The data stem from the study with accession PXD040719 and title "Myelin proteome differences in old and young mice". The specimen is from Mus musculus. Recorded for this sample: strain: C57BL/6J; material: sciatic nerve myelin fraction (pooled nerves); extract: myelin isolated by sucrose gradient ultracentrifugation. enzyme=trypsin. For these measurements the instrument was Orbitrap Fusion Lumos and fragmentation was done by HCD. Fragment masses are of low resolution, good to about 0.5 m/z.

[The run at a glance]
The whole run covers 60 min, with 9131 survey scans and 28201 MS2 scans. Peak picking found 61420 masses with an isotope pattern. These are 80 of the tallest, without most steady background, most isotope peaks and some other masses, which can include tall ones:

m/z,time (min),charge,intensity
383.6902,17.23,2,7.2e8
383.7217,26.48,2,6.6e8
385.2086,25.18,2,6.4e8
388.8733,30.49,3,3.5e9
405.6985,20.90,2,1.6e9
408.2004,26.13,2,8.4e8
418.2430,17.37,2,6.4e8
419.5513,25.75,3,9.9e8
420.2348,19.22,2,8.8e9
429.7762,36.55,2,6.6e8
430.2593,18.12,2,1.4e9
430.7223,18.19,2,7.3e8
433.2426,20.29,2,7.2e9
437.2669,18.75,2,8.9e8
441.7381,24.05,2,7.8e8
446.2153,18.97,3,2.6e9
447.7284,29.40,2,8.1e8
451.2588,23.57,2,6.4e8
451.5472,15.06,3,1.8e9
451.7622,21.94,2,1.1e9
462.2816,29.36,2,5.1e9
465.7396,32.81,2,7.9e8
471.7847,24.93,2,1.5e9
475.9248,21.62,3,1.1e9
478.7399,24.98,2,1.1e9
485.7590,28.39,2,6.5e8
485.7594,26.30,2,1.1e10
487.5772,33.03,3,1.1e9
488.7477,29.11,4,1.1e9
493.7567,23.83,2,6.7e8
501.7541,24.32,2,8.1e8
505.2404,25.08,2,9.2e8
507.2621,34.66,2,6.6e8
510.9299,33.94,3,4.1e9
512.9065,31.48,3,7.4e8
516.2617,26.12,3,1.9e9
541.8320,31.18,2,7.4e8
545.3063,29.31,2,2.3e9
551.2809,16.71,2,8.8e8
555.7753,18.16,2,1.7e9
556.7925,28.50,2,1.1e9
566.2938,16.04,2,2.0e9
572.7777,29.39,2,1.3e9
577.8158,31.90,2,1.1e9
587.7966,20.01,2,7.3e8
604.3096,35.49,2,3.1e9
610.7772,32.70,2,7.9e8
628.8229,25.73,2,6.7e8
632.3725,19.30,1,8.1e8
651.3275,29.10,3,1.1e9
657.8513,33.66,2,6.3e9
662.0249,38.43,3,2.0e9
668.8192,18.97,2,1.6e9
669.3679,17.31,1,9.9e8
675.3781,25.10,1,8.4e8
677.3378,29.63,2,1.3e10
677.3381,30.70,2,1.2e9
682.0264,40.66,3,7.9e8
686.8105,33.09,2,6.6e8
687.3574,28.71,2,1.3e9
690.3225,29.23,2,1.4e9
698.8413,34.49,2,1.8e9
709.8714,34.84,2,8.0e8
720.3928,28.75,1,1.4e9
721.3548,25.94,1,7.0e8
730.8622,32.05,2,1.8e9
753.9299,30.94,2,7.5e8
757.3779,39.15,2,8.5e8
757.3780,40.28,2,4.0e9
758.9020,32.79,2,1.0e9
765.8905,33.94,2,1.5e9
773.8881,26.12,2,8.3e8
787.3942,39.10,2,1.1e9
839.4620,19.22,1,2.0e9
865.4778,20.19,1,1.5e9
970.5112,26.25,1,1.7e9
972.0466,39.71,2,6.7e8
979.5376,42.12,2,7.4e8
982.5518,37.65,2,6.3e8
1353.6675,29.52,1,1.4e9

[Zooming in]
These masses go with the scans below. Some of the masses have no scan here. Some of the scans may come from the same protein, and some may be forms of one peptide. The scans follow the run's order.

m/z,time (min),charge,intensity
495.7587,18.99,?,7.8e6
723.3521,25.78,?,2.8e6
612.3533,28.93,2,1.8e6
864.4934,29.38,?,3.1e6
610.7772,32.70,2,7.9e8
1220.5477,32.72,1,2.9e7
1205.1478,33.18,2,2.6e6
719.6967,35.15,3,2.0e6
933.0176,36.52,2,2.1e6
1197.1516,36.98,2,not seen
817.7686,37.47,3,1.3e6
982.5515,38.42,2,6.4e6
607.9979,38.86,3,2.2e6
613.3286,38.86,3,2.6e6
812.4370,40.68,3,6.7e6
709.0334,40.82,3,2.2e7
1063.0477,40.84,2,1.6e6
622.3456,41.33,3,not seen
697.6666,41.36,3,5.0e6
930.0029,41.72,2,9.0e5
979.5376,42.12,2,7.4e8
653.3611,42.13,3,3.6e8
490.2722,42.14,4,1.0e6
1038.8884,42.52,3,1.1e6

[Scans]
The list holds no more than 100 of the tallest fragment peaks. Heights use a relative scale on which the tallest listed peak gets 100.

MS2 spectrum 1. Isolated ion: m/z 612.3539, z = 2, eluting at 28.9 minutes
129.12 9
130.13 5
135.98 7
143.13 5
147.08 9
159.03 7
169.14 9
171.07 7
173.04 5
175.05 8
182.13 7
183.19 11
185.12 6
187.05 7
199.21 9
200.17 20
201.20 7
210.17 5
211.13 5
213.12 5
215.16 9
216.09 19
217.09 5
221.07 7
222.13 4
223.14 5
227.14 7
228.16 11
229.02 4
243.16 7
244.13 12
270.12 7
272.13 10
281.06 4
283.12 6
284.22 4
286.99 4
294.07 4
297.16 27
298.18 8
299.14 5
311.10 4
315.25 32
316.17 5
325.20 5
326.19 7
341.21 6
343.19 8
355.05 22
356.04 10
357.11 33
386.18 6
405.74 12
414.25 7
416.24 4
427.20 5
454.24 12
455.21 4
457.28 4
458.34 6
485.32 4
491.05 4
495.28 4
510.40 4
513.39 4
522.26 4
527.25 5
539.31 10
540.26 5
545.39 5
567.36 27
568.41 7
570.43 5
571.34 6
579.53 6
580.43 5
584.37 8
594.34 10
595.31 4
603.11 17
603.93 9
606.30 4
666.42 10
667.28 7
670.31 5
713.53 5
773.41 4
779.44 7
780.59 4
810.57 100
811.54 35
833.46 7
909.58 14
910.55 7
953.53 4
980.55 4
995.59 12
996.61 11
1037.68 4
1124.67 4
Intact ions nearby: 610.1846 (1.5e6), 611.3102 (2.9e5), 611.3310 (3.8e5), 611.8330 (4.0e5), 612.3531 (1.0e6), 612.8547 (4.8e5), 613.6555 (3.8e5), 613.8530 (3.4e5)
Suggested sequence: VSQVPEVQLPK
Conf.: 0.99
Peak identities:
147.08  y(1)
244.13  y(2)
485.32  y(4)
584.37  y(5)
713.53  y(6)
810.57  y(7)
405.74  y(7)^2+
909.58  y(8)
1037.68  y(9)
1124.67  y(10)
187.05  b(2)
315.25  b(3)
414.25  b(4)
980.55  b(9)
129.12  y(1)-H2O
227.14  y(2)-NH3
567.36  y(5)-NH3
169.14  b(2)-H2O
297.16  b(3)-H2O
386.18  a(4)
357.11  y(3) or y(6)^2+
568.41  y(5)-NH3 M+1
811.54  y(7) M+1
910.55  y(8) M+1

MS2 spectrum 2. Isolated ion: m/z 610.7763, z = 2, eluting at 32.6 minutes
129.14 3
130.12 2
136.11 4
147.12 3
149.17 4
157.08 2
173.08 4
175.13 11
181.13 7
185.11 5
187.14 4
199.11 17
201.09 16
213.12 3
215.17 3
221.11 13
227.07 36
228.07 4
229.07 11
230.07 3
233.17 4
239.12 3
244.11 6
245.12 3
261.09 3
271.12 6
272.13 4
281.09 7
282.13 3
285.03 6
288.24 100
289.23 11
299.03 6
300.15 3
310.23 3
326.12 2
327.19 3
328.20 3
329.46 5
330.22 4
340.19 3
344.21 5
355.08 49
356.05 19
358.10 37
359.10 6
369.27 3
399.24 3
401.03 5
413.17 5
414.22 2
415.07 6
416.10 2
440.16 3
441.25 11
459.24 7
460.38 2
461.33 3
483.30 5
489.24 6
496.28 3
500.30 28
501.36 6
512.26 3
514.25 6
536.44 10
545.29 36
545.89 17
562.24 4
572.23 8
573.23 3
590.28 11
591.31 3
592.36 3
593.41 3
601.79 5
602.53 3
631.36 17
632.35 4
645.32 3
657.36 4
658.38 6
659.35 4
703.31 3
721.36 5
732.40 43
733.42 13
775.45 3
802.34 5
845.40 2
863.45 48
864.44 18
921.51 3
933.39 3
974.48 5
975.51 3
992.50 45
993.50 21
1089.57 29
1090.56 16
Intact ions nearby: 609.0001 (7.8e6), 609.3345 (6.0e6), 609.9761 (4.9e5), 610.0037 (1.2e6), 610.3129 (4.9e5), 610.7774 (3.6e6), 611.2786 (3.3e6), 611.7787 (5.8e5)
Suggested sequence: MPEMTMPDIR
Conf.: 0.99
Peak identities:
175.13  y(1)
288.24  y(2)
500.30  y(4)
631.36  y(5)
732.40  y(6)
863.45  y(7)
992.50  y(8)
1089.57  y(9)
545.29  y(9)^2+
229.07  b(2)
358.10  b(3)
489.24  b(4)
590.28  b(5)
721.36  b(6)
933.39  b(8)
483.30  y(4)-NH3
845.40  y(7)-H2O
974.48  y(8)-H2O
536.44  y(9)-H2O^2+
340.19  b(3)-H2O
572.23  b(5)-H2O
703.31  b(6)-H2O
201.09  a(2)
359.10  b(3) M+1
501.36  y(4) M+1
573.23  b(5)-H2O M+1
591.31  b(5) M+1
632.35  y(5) M+1
733.42  y(6) M+1
864.44  y(7) M+1
993.50  y(8) M+1
1090.56  y(9) M+1

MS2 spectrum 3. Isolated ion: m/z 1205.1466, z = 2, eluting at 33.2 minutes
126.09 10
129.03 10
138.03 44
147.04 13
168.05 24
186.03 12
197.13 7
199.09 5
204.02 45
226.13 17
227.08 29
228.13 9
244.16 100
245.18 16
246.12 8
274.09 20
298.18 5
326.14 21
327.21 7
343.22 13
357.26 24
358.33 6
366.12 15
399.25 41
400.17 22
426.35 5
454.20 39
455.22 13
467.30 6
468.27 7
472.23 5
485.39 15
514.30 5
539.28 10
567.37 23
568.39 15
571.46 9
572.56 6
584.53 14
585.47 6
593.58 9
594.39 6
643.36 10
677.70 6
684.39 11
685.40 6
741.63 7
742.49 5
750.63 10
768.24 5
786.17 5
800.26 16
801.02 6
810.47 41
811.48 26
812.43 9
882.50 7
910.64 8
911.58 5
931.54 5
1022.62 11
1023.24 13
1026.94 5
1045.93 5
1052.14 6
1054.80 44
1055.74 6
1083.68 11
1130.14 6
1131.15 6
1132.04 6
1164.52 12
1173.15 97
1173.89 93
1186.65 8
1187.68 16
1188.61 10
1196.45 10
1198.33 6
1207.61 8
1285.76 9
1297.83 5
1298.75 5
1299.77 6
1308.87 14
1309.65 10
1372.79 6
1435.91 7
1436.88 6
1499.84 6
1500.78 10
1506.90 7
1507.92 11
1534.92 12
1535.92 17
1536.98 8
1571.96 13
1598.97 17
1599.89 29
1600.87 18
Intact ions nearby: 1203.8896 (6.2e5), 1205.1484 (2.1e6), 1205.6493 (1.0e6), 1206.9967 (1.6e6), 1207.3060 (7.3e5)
Compared with scan 1, this peptide measures about 1185.59 Da heavier. Recurring here: that scan's y(1), y(2), y(4), y(5) and y(7). Moved by the same mass: that scan's b(2) to 1372.79 (b(12) here), b(3) to 1500.78 (b(13) here), b(4) to 1599.89 (b(14) here).
Suggested sequence: VSDIRLPEM(+15.99)Q(+0.98)VSQVPEVQLPK
Conf.: 0.90
Peak identities:
147.04  y(1)
244.16  y(2)
357.26  y(3)
485.39  y(4)
584.53  y(5)
810.47  y(7)
1499.84  y(13)
750.63  y(13)^2+
1054.80  y(18)^2+
571.46  b(5)
684.39  b(6)
910.64  b(8)
1186.65  b(10)
1285.76  b(11)
643.36  b(11)^2+
1372.79  b(12)
1500.78  b(13)
1599.89  b(14)
1083.68  b(19)^2+
129.03  y(1)-H2O
226.13  y(2)-H2O
227.08  y(2)-NH3
467.30  y(4)-H2O
468.27  y(4)-NH3
567.37  y(5)-NH3
274.09  a(3)
882.50  a(8)
1196.45  precursor-H2O^2+
358.33  y(3) M+1
585.47  y(5) M+1
685.40  b(6) M+1
811.48  y(7) M+1
911.58  b(8) M+1
1600.87  b(14) M+1

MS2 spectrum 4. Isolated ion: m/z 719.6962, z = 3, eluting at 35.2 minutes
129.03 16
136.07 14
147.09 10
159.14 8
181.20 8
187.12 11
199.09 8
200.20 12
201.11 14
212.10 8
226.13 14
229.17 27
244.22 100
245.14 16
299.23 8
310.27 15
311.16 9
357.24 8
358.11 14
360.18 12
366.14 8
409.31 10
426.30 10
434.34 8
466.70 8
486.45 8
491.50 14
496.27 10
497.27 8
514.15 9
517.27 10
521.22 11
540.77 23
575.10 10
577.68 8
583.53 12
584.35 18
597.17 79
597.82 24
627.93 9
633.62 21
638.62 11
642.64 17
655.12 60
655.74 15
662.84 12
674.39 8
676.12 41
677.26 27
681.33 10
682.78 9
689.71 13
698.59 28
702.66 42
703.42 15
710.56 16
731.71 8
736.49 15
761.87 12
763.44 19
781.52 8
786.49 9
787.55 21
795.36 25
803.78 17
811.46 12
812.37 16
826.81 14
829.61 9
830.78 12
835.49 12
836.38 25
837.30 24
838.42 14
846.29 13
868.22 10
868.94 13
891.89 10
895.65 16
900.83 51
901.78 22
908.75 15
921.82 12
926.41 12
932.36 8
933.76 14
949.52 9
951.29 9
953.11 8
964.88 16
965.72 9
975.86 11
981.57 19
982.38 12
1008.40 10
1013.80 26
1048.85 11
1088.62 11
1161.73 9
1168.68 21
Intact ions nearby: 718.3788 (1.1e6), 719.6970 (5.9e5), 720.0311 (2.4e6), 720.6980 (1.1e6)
Against scan 2, the neutral mass is about 936.53 Da heavier. Recurring here: that scan's b(2) and b(3). Shifted by that mass, divided by the ion's charge: scan 2's y(9)^2+ to 1013.80 (y(17)^2+ here).
Suggested sequence: MPEM(+15.99)TM(+15.99)PDIRLPEVQLPK
Conf.: 0.98
Peak identities:
147.09  y(1)
244.22  y(2)
584.35  y(5)
597.17  y(10)^2+
702.66  y(12)^2+
1013.80  y(17)^2+
676.12  y(17)^3+
229.17  b(2)
358.11  b(3)
674.39  b(11)^2+
787.55  b(13)^2+
201.11  a(2)
900.83  y(15)^2+ or b(15)^2+

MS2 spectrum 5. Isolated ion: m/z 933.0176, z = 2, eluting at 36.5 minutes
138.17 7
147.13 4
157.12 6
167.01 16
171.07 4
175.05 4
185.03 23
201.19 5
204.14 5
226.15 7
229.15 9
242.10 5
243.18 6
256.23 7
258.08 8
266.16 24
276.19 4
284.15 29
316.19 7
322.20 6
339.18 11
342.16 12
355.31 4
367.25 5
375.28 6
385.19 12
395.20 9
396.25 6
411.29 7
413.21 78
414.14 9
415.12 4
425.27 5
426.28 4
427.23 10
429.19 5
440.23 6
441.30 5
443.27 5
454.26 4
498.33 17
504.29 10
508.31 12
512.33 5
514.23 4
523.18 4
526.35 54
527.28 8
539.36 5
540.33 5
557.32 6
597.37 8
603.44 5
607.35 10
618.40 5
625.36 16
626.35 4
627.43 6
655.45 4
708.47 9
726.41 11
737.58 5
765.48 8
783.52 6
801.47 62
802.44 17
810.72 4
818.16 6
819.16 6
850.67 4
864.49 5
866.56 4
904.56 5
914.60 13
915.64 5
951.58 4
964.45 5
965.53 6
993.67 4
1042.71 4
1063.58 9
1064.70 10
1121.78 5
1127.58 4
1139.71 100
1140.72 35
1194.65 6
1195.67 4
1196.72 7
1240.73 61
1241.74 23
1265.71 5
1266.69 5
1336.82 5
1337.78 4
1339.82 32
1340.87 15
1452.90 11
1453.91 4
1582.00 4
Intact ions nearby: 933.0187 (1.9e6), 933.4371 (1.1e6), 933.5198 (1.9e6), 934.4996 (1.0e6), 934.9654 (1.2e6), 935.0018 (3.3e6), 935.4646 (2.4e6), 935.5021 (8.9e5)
Suggested sequence: PSVEIVTPQLPTVEVEK
Conf.: 0.99
Peak identities:
147.13  y(1)
276.19  y(2)
375.28  y(3)
504.29  y(4)
603.44  y(5)
801.47  y(7)
914.60  y(8)
1042.71  y(9)
1139.71  y(10)
1240.73  y(11)
1339.82  y(12)
1452.90  y(13)
1582.00  y(14)
185.03  b(2)
284.15  b(3)
413.21  b(4)
526.35  b(5)
625.36  b(6)
726.41  b(7)
951.58  b(9)
1064.70  b(10)
783.52  y(7)-H2O
167.01  b(2)-H2O
266.16  b(3)-H2O
395.20  b(4)-H2O
508.31  b(5)-H2O
607.35  b(6)-H2O
708.47  b(7)-H2O
157.12  a(2)
256.23  a(3)
385.19  a(4)
498.33  a(5)
597.37  a(6)
414.14  b(4) M+1
527.28  b(5) M+1
626.35  b(6) M+1
802.44  y(7) M+1
915.64  y(8) M+1
1140.72  y(10) M+1
1241.74  y(11) M+1
1340.87  y(12) M+1
1453.91  y(13) M+1

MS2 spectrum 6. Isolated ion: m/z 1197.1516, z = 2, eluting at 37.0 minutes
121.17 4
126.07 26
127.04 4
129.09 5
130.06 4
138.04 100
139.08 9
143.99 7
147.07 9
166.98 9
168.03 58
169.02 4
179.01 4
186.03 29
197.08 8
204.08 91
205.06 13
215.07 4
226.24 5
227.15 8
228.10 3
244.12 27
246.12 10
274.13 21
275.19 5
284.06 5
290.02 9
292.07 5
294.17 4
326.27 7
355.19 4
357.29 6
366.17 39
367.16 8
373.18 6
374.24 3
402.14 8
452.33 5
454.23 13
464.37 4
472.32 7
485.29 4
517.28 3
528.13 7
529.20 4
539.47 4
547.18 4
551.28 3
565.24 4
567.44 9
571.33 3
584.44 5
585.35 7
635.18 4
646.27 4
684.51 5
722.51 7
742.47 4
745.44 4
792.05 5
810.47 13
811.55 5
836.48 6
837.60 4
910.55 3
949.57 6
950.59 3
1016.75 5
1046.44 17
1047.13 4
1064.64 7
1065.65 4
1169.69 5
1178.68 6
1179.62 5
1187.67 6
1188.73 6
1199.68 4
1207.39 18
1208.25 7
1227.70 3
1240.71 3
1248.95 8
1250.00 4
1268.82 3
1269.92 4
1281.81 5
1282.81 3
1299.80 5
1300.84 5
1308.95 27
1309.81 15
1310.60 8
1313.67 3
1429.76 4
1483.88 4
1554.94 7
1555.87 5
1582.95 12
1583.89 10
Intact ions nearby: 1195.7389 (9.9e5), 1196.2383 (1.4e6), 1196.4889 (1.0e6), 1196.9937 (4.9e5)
Suggested sequence: VSDIRLPEMQVSQVPEVQLPK picked at isotope +1
Conf.: 0.99
Peak identities:
147.07  y(1)
244.12  y(2)
357.29  y(3)
485.29  y(4)
584.44  y(5)
810.47  y(7)
1046.44  y(18)^2+
571.33  b(5)
684.51  b(6)
910.55  b(8)
1169.69  b(10)
1268.82  b(11)
1483.88  b(13)
1582.95  b(14)
129.09  y(1)-H2O
226.24  y(2)-H2O
227.15  y(2)-NH3
567.44  y(5)-NH3
284.06  b(3)-H2O
274.13  a(3)
811.55  y(7) M+1
1583.89  b(14) M+1

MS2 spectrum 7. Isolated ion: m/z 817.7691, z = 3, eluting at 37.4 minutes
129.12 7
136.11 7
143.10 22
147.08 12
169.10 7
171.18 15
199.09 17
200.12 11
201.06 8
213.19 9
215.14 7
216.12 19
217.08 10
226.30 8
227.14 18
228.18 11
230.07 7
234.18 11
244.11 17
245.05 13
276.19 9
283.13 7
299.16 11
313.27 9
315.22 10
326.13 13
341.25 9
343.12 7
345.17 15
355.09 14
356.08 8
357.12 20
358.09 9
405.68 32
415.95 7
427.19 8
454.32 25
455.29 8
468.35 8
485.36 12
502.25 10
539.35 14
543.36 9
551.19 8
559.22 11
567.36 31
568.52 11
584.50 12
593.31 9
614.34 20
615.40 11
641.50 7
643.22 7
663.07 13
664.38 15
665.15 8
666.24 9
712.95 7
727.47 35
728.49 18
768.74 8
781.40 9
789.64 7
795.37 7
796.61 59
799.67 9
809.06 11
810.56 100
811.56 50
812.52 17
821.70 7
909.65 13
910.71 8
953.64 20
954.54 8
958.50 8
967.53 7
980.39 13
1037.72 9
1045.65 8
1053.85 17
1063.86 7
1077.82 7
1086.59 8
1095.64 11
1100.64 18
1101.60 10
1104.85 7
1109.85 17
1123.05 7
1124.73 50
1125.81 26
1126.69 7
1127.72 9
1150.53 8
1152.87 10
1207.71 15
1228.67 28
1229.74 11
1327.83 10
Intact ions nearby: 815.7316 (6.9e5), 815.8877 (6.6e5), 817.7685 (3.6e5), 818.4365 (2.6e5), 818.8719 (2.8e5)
Relative to scan 3, this peptide measures about 42.01 Da heavier. The peaks in common include that scan's y(1), y(2), y(4), y(5) and y(7). Moved by the same mass, divided by the ion's charge: that scan's b(10) to 1228.67, b(11) to 1327.83, b(11)^2+ to 664.38, b(19)^2+ to 1104.85.
Suggested sequence: (+43.01)-VSDIRLPEM(+15.99)QVSQVPEVQLPK
Conf.: 0.80
Runners-up: another sequence or form (prob. 0.20)
Peak identities:
147.08  y(1)
244.11  y(2)
485.36  y(4)
584.50  y(5)
810.56  y(7)
405.68  y(7)^2+
909.65  y(8)
1037.72  y(9)
1124.73  y(10)
143.10  b(1)
230.07  b(2)
345.17  b(3)
614.34  b(5)
727.47  b(6)
953.64  b(8)
1100.64  b(9)
1228.67  b(10)
1327.83  b(11)
664.38  b(11)^2+
821.70  b(14)^2+
1104.85  b(19)^2+
129.12  y(1)-H2O
226.30  y(2)-H2O
567.36  y(5)-NH3
1095.64  b(19)-H2O^2+
568.52  y(5)-NH3 M+1
615.40  b(5) M+1
728.49  b(6) M+1
811.56  y(7) M+1
910.71  y(8) M+1
954.54  b(8) M+1
1101.60  b(9) M+1
1125.81  y(10) M+1
1229.74  b(10) M+1

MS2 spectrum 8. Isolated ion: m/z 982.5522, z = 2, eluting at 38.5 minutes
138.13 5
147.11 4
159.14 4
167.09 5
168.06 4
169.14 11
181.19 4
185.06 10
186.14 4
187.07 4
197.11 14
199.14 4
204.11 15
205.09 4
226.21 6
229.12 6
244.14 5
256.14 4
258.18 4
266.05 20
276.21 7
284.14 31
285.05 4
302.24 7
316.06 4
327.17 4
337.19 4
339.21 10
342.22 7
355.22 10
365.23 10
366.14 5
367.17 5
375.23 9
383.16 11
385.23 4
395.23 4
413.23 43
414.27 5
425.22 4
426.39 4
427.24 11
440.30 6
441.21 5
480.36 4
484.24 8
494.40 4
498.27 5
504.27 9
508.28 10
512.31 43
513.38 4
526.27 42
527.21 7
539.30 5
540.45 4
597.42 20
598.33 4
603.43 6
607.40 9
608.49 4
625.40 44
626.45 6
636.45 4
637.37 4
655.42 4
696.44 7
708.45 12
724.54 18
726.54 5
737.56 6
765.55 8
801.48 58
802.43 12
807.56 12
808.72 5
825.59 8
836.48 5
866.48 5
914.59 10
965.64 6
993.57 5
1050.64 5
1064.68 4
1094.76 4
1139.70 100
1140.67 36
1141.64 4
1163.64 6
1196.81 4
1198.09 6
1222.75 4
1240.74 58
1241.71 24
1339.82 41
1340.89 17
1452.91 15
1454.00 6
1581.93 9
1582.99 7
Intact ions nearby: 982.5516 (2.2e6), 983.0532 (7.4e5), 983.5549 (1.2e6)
Compared with scan 5, this peptide measures about 99.07 Da heavier. The peaks in common include scan 5's y(5), y(7), y(8), y(10), y(11), y(12), y(13) and y(14). Shifted by that mass: that scan's b(2) to 284.14 (b(3) here), b(3) to 383.16 (b(4) here), b(4) to 512.31 (b(5) here), b(5) to 625.40 (b(6) here), b(6) to 724.54 (b(7) here).
Suggested sequence: VPSVEIVTPQLPTVEVEK
Conf.: 0.99
Peak identities:
147.11  y(1)
276.21  y(2)
375.23  y(3)
504.27  y(4)
603.43  y(5)
801.48  y(7)
914.59  y(8)
1139.70  y(10)
1240.74  y(11)
1339.82  y(12)
1452.91  y(13)
1581.93  y(14)
197.11  b(2)
284.14  b(3)
383.16  b(4)
512.31  b(5)
625.40  b(6)
724.54  b(7)
825.59  b(8)
1050.64  b(10)
1163.64  b(11)
258.18  y(2)-H2O
1222.75  y(11)-H2O
266.05  b(3)-H2O
365.23  b(4)-H2O
494.40  b(5)-H2O
607.40  b(6)-H2O
807.56  b(8)-H2O
169.14  a(2)
256.14  a(3)
355.22  a(4)
484.24  a(5)
597.42  a(6)
696.44  a(7)
513.38  b(5) M+1
608.49  b(6)-H2O M+1
626.45  b(6) M+1
802.43  y(7) M+1
808.72  b(8)-H2O M+1
1140.67  y(10) M+1
1241.71  y(11) M+1
1340.89  y(12) M+1
1454.00  y(13) M+1
1582.99  y(14) M+1

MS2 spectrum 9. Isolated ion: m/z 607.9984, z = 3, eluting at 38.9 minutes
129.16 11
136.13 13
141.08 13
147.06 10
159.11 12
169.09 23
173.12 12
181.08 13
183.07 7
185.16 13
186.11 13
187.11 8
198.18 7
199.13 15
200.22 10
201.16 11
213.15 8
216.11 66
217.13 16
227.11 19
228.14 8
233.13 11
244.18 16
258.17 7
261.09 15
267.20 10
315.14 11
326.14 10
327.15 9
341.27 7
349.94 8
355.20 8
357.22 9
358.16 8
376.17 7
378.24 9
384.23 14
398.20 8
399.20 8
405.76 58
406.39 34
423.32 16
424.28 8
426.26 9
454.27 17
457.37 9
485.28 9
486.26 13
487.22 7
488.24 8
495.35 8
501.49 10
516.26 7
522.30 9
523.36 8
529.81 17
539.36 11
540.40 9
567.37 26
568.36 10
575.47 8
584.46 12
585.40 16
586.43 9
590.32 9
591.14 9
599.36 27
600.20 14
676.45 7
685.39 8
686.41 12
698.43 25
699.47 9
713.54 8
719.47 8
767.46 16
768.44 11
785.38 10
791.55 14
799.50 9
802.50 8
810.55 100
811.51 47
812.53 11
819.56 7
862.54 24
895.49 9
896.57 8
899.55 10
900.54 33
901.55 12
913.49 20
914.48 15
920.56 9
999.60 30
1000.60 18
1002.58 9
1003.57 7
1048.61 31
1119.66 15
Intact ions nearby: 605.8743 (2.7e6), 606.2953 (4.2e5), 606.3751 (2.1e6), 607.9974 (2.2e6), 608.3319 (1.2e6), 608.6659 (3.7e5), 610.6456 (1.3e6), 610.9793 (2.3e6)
Relative to scan 1, this peptide measures about 598.28 Da heavier. Recurring here: that scan's y(1), y(2), y(4), y(5), y(6), y(7) and y(7)^2+. Shifted by that mass: that scan's b(2) to 785.38 (b(7) here), b(3) to 913.49 (b(8) here).
Suggested sequence: LPEMQVSQVPEVQLPK
Conf.: 0.99
Peak identities:
147.06  y(1)
244.18  y(2)
357.22  y(3)
485.28  y(4)
584.46  y(5)
713.54  y(6)
810.55  y(7)
405.76  y(7)^2+
676.45  y(12)^2+
599.36  b(5)
698.43  b(6)
785.38  b(7)
913.49  b(8)
457.37  b(8)^2+
129.16  y(1)-H2O
567.37  y(5)-NH3
767.46  b(7)-H2O
895.49  b(8)-H2O
183.07  a(2)
568.36  y(5)-NH3 M+1
600.20  b(5) M+1
699.47  b(6) M+1
811.51  y(7) M+1

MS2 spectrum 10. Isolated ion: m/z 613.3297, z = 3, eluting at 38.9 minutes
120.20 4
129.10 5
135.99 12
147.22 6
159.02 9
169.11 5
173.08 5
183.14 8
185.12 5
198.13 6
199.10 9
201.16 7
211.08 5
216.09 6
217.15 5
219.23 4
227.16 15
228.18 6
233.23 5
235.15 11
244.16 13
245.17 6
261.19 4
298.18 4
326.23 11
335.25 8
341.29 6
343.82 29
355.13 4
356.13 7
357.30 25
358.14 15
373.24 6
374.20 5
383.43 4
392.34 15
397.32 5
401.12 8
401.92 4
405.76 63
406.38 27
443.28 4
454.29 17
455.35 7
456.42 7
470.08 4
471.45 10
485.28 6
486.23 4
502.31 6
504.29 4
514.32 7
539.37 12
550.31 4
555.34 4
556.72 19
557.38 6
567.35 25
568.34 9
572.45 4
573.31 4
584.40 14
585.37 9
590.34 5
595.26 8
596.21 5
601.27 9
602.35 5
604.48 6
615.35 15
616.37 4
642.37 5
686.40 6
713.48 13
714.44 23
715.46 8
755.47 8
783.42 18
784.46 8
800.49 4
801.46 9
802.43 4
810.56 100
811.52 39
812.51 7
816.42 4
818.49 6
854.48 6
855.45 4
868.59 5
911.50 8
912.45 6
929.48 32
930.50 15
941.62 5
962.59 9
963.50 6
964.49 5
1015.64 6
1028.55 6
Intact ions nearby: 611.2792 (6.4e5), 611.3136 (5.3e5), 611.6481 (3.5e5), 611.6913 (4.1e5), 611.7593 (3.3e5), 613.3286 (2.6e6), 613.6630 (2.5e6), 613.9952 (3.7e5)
Relative to scan 9, this peptide measures about 15.99 Da heavier. The peaks in common include that scan's y(1), y(2), y(3), y(4), y(5), y(6), y(7) and y(7)^2+. Shifted by that mass: scan 9's b(5) to 615.35, b(6) to 714.44, b(7) to 801.46, b(8) to 929.48.
Suggested sequence: LPEM(+15.99)QVSQVPEVQLPK
Conf.: 0.99
Peak identities:
147.22  y(1)
244.16  y(2)
357.30  y(3)
485.28  y(4)
584.40  y(5)
713.48  y(6)
810.56  y(7)
405.76  y(7)^2+
615.35  b(5)
714.44  b(6)
801.46  b(7)
929.48  b(8)
1028.55  b(9)
227.16  y(2)-NH3
567.35  y(5)-NH3
783.42  b(7)-H2O
911.50  b(8)-H2O
183.14  a(2)
568.34  y(5)-NH3 M+1
616.37  b(5) M+1
715.46  b(6) M+1
784.46  b(7)-H2O M+1
802.43  b(7) M+1
811.52  y(7) M+1
930.50  b(8) M+1

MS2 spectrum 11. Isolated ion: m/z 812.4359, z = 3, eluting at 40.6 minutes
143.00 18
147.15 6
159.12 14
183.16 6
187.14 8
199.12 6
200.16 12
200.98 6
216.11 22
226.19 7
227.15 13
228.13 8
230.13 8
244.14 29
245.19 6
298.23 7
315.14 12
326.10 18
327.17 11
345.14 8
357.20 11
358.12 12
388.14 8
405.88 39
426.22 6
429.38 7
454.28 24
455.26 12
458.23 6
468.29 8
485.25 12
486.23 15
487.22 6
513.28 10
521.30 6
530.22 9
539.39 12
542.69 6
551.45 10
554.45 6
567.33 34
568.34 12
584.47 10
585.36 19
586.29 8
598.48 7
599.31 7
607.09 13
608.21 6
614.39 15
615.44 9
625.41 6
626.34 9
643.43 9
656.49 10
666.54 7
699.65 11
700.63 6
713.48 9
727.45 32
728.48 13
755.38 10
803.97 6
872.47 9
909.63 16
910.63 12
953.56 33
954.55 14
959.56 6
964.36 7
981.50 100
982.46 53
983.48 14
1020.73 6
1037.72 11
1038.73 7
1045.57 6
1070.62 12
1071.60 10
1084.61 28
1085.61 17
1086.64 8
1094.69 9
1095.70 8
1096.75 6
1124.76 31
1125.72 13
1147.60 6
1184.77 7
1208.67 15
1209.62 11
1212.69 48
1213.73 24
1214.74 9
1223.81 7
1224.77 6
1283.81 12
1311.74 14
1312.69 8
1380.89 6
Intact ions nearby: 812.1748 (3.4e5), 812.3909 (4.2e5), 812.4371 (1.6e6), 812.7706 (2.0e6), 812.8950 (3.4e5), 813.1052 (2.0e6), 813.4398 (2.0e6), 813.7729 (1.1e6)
Compared with scan 9, the neutral mass is about 613.31 Da heavier. Shared peaks include scan 9's y(1), y(2), y(4), y(5), y(6) and y(7)^2+. Moved by the same mass: that scan's b(5) to 1212.69 (b(10) here), b(6) to 1311.74 (b(11) here).
Suggested sequence: (+43.01)-VSDIRLPEMQVSQVPEVQLPK
Conf.: 0.80
Runners-up: another sequence or form (prob. 0.20)
Peak identities:
147.15  y(1)
244.14  y(2)
485.25  y(4)
584.47  y(5)
713.48  y(6)
405.88  y(7)^2+
909.63  y(8)
1037.72  y(9)
1124.76  y(10)
1223.81  y(11)
143.00  b(1)
230.13  b(2)
345.14  b(3)
458.23  b(4)
614.39  b(5)
727.45  b(6)
953.56  b(8)
1084.61  b(9)
1212.69  b(10)
607.09  b(10)^2+
1311.74  b(11)
656.49  b(11)^2+
226.19  y(2)-H2O
227.15  y(2)-NH3
468.29  y(4)-NH3
567.33  y(5)-NH3
1020.73  y(9)-NH3
1094.69  y(19)-H2O^2+
357.20  y(3) or y(6)^2+
568.34  y(5)-NH3 M+1
728.48  b(6) M+1
910.63  y(8) M+1
954.55  b(8) M+1
1038.73  y(9) M+1
1085.61  b(9) M+1
1125.72  y(10) M+1
1213.73  b(10) M+1
1224.77  y(11) M+1
1312.69  b(11) M+1

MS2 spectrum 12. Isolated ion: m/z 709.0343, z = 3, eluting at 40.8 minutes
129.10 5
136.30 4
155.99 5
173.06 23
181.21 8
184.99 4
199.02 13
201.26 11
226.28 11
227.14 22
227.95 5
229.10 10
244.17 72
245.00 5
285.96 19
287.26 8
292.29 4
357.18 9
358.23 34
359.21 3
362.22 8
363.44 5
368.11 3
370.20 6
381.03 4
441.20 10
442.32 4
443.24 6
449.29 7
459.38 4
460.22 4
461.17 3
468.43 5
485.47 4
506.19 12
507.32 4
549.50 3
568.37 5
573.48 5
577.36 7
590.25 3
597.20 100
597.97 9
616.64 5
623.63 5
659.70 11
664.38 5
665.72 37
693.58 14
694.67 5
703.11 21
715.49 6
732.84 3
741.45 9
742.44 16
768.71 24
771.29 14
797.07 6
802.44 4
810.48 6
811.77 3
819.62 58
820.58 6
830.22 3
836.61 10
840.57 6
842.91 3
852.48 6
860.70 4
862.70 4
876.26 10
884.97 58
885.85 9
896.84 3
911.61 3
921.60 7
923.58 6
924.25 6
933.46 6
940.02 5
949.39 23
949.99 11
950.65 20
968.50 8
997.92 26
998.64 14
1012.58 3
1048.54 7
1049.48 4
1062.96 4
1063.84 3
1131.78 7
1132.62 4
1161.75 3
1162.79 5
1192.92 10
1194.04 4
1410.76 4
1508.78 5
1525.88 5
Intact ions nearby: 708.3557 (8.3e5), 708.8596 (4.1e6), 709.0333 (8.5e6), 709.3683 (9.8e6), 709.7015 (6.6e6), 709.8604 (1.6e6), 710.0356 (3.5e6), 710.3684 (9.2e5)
Compared with scan 4, the neutral mass is about 31.99 Da lighter. The peaks in common include that scan's b(2), b(3), y(2) and y(10)^2+. Moved by the same mass, divided by the ion's charge: scan 4's b(13)^2+ to 771.29, y(17)^2+ to 997.92, y(17)^3+ to 665.72.
Suggested sequence: MPEMTMPDIRLPEVQLPK
Conf.: 0.99
Peak identities:
244.17  y(2)
357.18  y(3)
485.47  y(4)
923.58  y(8)
1192.92  y(10)
597.20  y(10)^2+
768.71  y(13)^2+
949.39  y(16)^2+
997.92  y(17)^2+
665.72  y(17)^3+
229.10  b(2)
358.23  b(3)
590.25  b(5)
933.46  b(8)
771.29  b(13)^2+
226.28  y(2)-H2O
227.14  y(2)-NH3
201.26  a(2)
884.97  b(15)^2+ or y(15)^2+
359.21  b(3) M+1
1194.04  y(10) M+1

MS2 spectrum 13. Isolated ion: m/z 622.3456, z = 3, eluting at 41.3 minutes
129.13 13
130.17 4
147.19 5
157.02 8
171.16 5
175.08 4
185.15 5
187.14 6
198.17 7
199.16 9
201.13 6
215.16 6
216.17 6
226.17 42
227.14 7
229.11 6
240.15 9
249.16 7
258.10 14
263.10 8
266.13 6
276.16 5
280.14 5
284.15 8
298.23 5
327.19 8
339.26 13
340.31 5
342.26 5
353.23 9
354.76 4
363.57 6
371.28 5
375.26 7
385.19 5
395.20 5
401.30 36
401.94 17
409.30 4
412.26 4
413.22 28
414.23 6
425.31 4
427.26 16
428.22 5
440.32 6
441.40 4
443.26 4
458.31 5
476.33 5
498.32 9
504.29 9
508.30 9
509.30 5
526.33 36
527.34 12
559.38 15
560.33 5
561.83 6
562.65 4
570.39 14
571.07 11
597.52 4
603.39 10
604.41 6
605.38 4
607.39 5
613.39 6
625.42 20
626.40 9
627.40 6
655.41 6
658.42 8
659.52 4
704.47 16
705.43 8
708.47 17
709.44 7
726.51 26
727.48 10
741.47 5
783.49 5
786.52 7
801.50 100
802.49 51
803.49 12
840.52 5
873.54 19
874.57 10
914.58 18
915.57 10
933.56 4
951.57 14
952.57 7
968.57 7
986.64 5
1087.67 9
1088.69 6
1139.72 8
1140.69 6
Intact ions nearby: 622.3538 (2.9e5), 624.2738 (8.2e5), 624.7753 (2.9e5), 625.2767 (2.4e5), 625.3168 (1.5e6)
The same neutral mass as scan 5, in a different charge state, but 5 min later. Shared peaks include that scan's y(1), y(2), y(3), y(4), y(5), y(7), y(8) and y(10).
Suggested sequence: PSVEIVTPQLPTVEVEK
Conf.: 0.99
Peak identities:
147.19  y(1)
276.16  y(2)
375.26  y(3)
504.29  y(4)
603.39  y(5)
704.47  y(6)
801.50  y(7)
401.30  y(7)^2+
914.58  y(8)
1139.72  y(10)
570.39  y(10)^2+
185.15  b(2)
284.15  b(3)
413.22  b(4)
526.33  b(5)
625.42  b(6)
726.51  b(7)
412.26  b(8)^2+
951.57  b(9)
476.33  b(9)^2+
129.13  y(1)-H2O
783.49  y(7)-H2O
395.20  b(4)-H2O
508.30  b(5)-H2O
607.39  b(6)-H2O
708.47  b(7)-H2O
933.56  b(9)-H2O
498.32  a(5)
414.23  b(4) M+1
527.34  b(5) M+1
626.40  b(6) M+1
705.43  y(6) M+1
709.44  b(7)-H2O M+1
727.48  b(7) M+1
802.49  y(7) M+1
915.57  y(8) M+1
952.57  b(9) M+1
1140.69  y(10) M+1

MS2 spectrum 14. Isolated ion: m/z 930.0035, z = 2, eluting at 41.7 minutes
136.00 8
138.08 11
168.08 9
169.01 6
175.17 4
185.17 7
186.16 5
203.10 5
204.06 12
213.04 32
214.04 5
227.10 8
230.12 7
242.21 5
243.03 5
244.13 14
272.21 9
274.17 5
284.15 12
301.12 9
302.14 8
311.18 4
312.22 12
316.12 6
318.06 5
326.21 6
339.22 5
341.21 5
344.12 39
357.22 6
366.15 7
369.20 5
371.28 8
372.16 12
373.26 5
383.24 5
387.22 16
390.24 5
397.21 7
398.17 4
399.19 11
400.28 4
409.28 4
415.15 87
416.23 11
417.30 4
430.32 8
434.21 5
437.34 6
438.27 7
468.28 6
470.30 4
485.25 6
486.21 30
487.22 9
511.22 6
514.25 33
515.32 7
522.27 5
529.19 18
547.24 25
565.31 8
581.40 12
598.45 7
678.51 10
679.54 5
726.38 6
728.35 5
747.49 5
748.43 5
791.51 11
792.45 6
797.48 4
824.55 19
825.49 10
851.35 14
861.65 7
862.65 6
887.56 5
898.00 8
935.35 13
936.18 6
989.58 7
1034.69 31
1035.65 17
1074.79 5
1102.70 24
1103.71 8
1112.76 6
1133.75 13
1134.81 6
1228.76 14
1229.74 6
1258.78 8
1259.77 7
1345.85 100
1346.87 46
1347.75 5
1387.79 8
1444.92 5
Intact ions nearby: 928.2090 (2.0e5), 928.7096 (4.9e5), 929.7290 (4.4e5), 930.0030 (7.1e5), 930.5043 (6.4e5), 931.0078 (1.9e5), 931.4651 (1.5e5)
Suggested sequence: PDMAVPDVPLPELQLPK
Conf.: 0.99
Peak identities:
244.13  y(2)
357.22  y(3)
485.25  y(4)
598.45  y(5)
824.55  y(7)
1034.69  y(9)
1133.75  y(10)
1345.85  y(12)
1444.92  y(13)
213.04  b(2)
344.12  b(3)
415.15  b(4)
514.25  b(5)
726.38  b(7)
227.10  y(2)-NH3
339.22  y(3)-H2O
468.28  y(4)-NH3
581.40  y(5)-NH3
326.21  b(3)-H2O
397.21  b(4)-H2O
185.17  a(2)
316.12  a(3)
387.22  a(4)
486.21  a(5)
416.23  b(4) M+1
515.32  b(5) M+1
1134.81  y(10) M+1
1346.87  y(12) M+1

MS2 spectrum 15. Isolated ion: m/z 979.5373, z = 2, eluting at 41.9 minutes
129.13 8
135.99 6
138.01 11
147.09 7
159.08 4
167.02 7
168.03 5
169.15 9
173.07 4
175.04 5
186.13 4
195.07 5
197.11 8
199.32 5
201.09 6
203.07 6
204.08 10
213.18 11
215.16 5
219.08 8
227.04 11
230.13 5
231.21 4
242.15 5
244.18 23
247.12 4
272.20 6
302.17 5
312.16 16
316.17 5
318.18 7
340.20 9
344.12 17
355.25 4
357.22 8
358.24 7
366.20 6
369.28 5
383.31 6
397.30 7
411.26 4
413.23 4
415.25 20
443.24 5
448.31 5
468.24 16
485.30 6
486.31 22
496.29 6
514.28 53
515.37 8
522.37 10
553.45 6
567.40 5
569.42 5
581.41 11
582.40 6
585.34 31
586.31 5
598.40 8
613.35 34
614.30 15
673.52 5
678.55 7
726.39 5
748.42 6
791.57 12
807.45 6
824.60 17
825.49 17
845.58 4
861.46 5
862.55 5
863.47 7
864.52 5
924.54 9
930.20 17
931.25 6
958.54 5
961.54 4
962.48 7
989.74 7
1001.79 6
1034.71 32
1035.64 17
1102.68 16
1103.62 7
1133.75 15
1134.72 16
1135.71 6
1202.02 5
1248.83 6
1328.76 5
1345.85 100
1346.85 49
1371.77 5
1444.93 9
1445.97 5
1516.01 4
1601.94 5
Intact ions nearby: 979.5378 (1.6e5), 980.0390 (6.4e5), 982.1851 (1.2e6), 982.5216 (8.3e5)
Compared with scan 14, this peptide measures about 99.07 Da heavier. The peaks in common include scan 14's y(3), y(4), y(5), y(7), y(9), y(10), y(12) and y(13). Moved by the same mass: that scan's b(2) to 312.16 (b(3) here), b(3) to 443.24 (b(4) here), b(4) to 514.28 (b(5) here), b(5) to 613.35 (b(6) here), b(7) to 825.49 (b(8) here).
Suggested sequence: VPDMAVPDVPLPELQLPK
Conf.: 0.99
Peak identities:
147.09  y(1)
244.18  y(2)
357.22  y(3)
485.30  y(4)
598.40  y(5)
824.60  y(7)
1034.71  y(9)
1133.75  y(10)
567.40  y(10)^2+
1248.83  y(11)
1345.85  y(12)
673.52  y(12)^2+
1444.93  y(13)
1516.01  y(14)
930.20  y(17)^2+
197.11  b(2)
312.16  b(3)
443.24  b(4)
514.28  b(5)
613.35  b(6)
825.49  b(8)
924.54  b(9)
1134.72  b(11)
1601.94  b(15)
129.13  y(1)-H2O
340.20  y(3)-NH3
581.41  y(5)-NH3
1328.76  y(12)-NH3
496.29  b(5)-H2O
807.45  b(8)-H2O
169.15  a(2)
415.25  a(4)
486.31  a(5)
585.34  a(6)
515.37  b(5) M+1
614.30  b(6) M+1
1035.64  y(9) M+1
1135.71  b(11) M+1
1346.85  y(12) M+1
1445.97  y(13) M+1

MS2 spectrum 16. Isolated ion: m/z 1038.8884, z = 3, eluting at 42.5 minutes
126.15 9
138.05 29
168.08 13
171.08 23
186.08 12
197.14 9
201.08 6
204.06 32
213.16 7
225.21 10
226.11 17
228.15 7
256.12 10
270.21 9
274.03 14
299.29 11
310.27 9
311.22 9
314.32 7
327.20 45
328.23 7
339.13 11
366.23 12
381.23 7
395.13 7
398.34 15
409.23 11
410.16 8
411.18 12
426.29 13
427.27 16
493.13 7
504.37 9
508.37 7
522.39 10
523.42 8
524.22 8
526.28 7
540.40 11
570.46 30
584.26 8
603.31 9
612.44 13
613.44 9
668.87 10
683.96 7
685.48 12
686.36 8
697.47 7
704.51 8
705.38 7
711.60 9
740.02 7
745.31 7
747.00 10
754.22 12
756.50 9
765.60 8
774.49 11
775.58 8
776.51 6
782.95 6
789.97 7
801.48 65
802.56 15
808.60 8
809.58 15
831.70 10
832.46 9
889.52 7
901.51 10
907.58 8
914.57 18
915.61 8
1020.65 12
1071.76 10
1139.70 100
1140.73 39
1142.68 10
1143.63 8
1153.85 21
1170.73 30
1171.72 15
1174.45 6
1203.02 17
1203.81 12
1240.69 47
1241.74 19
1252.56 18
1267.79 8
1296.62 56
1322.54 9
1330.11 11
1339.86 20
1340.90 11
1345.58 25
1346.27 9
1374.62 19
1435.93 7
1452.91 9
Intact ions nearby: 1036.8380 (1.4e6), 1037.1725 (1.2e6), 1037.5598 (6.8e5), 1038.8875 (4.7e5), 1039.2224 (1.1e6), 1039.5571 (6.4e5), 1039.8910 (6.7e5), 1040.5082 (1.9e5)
Compared with scan 8, this peptide measures about 1150.55 Da heavier. Recurring here: scan 8's y(4), y(5), y(7), y(8), y(10), y(11), y(12) and y(13).
Suggested sequence: VAVGVGEVGFRVPS(+79.97)VEIVTPQLPTVEVEK
Conf.: 0.95
Peak identities:
504.37  y(4)
603.31  y(5)
704.51  y(6)
801.48  y(7)
914.57  y(8)
1139.70  y(10)
570.46  y(10)^2+
1240.69  y(11)
1339.86  y(12)
1452.91  y(13)
1174.45  y(20)^2+
171.08  b(2)
270.21  b(3)
327.20  b(4)
426.29  b(5)
612.44  b(7)
711.60  b(8)
1071.76  b(11)
1170.73  b(12)
1267.79  b(13)
1153.85  y(21)-H3PO4^2+
668.87  b(14)-H3PO4^2+
299.29  a(4)
398.34  a(5)
1142.68  a(12)
802.56  y(7) M+1
1140.73  y(10) M+1
1171.72  b(12) M+1
1241.74  y(11) M+1
1340.90  y(12) M+1

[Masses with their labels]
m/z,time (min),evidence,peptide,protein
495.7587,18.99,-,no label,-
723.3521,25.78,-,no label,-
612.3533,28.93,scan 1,VSQVPEVQLPK,Prx
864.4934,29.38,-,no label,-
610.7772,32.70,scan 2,MPEMTMPDIR,Prx
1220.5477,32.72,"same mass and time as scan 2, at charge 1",MPEMTMPDIR,Prx
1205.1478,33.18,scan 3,VSDIRLPEM(+15.99)Q(+0.98)VSQVPEVQLPK,Prx
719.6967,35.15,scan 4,MPEM(+15.99)TM(+15.99)PDIRLPEVQLPK,Prx
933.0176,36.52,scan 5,PSVEIVTPQLPTVEVEK,Prx
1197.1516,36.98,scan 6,VSDIRLPEMQVSQVPEVQLPK picked at isotope +1,Prx
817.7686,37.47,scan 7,(+43.01)-VSDIRLPEM(+15.99)QVSQVPEVQLPK (uncertain),"Prx, if the peptide is right"
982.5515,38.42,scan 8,VPSVEIVTPQLPTVEVEK,Prx
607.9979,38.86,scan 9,LPEMQVSQVPEVQLPK,Prx
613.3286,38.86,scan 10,LPEM(+15.99)QVSQVPEVQLPK,Prx
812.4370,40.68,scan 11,(+43.01)-VSDIRLPEMQVSQVPEVQLPK (uncertain),"Prx, if the peptide is right"
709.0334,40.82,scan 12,MPEMTMPDIRLPEVQLPK,Prx
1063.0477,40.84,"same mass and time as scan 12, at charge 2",MPEMTMPDIRLPEVQLPK,Prx
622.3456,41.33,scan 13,PSVEIVTPQLPTVEVEK,Prx
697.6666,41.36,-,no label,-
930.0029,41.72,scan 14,PDMAVPDVPLPELQLPK,Prx
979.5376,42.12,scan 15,VPDMAVPDVPLPELQLPK,Prx
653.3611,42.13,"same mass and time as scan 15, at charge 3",VPDMAVPDVPLPELQLPK,Prx
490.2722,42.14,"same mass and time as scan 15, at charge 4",VPDMAVPDVPLPELQLPK,Prx
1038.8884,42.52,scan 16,VAVGVGEVGFRVPS(+79.97)VEIVTPQLPTVEVEK,Prx

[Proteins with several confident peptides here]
- Scans 1, 2, 3, 4, 5, 6, 8, 9, 10, 12, 13, 14, 15 and 16: 10 peptides of Periaxin (Prx, O55103). These scans cover residues 648-665, 684-722 and 835-863 of its 1391 residues. Scans 7 and 11 may belong here too.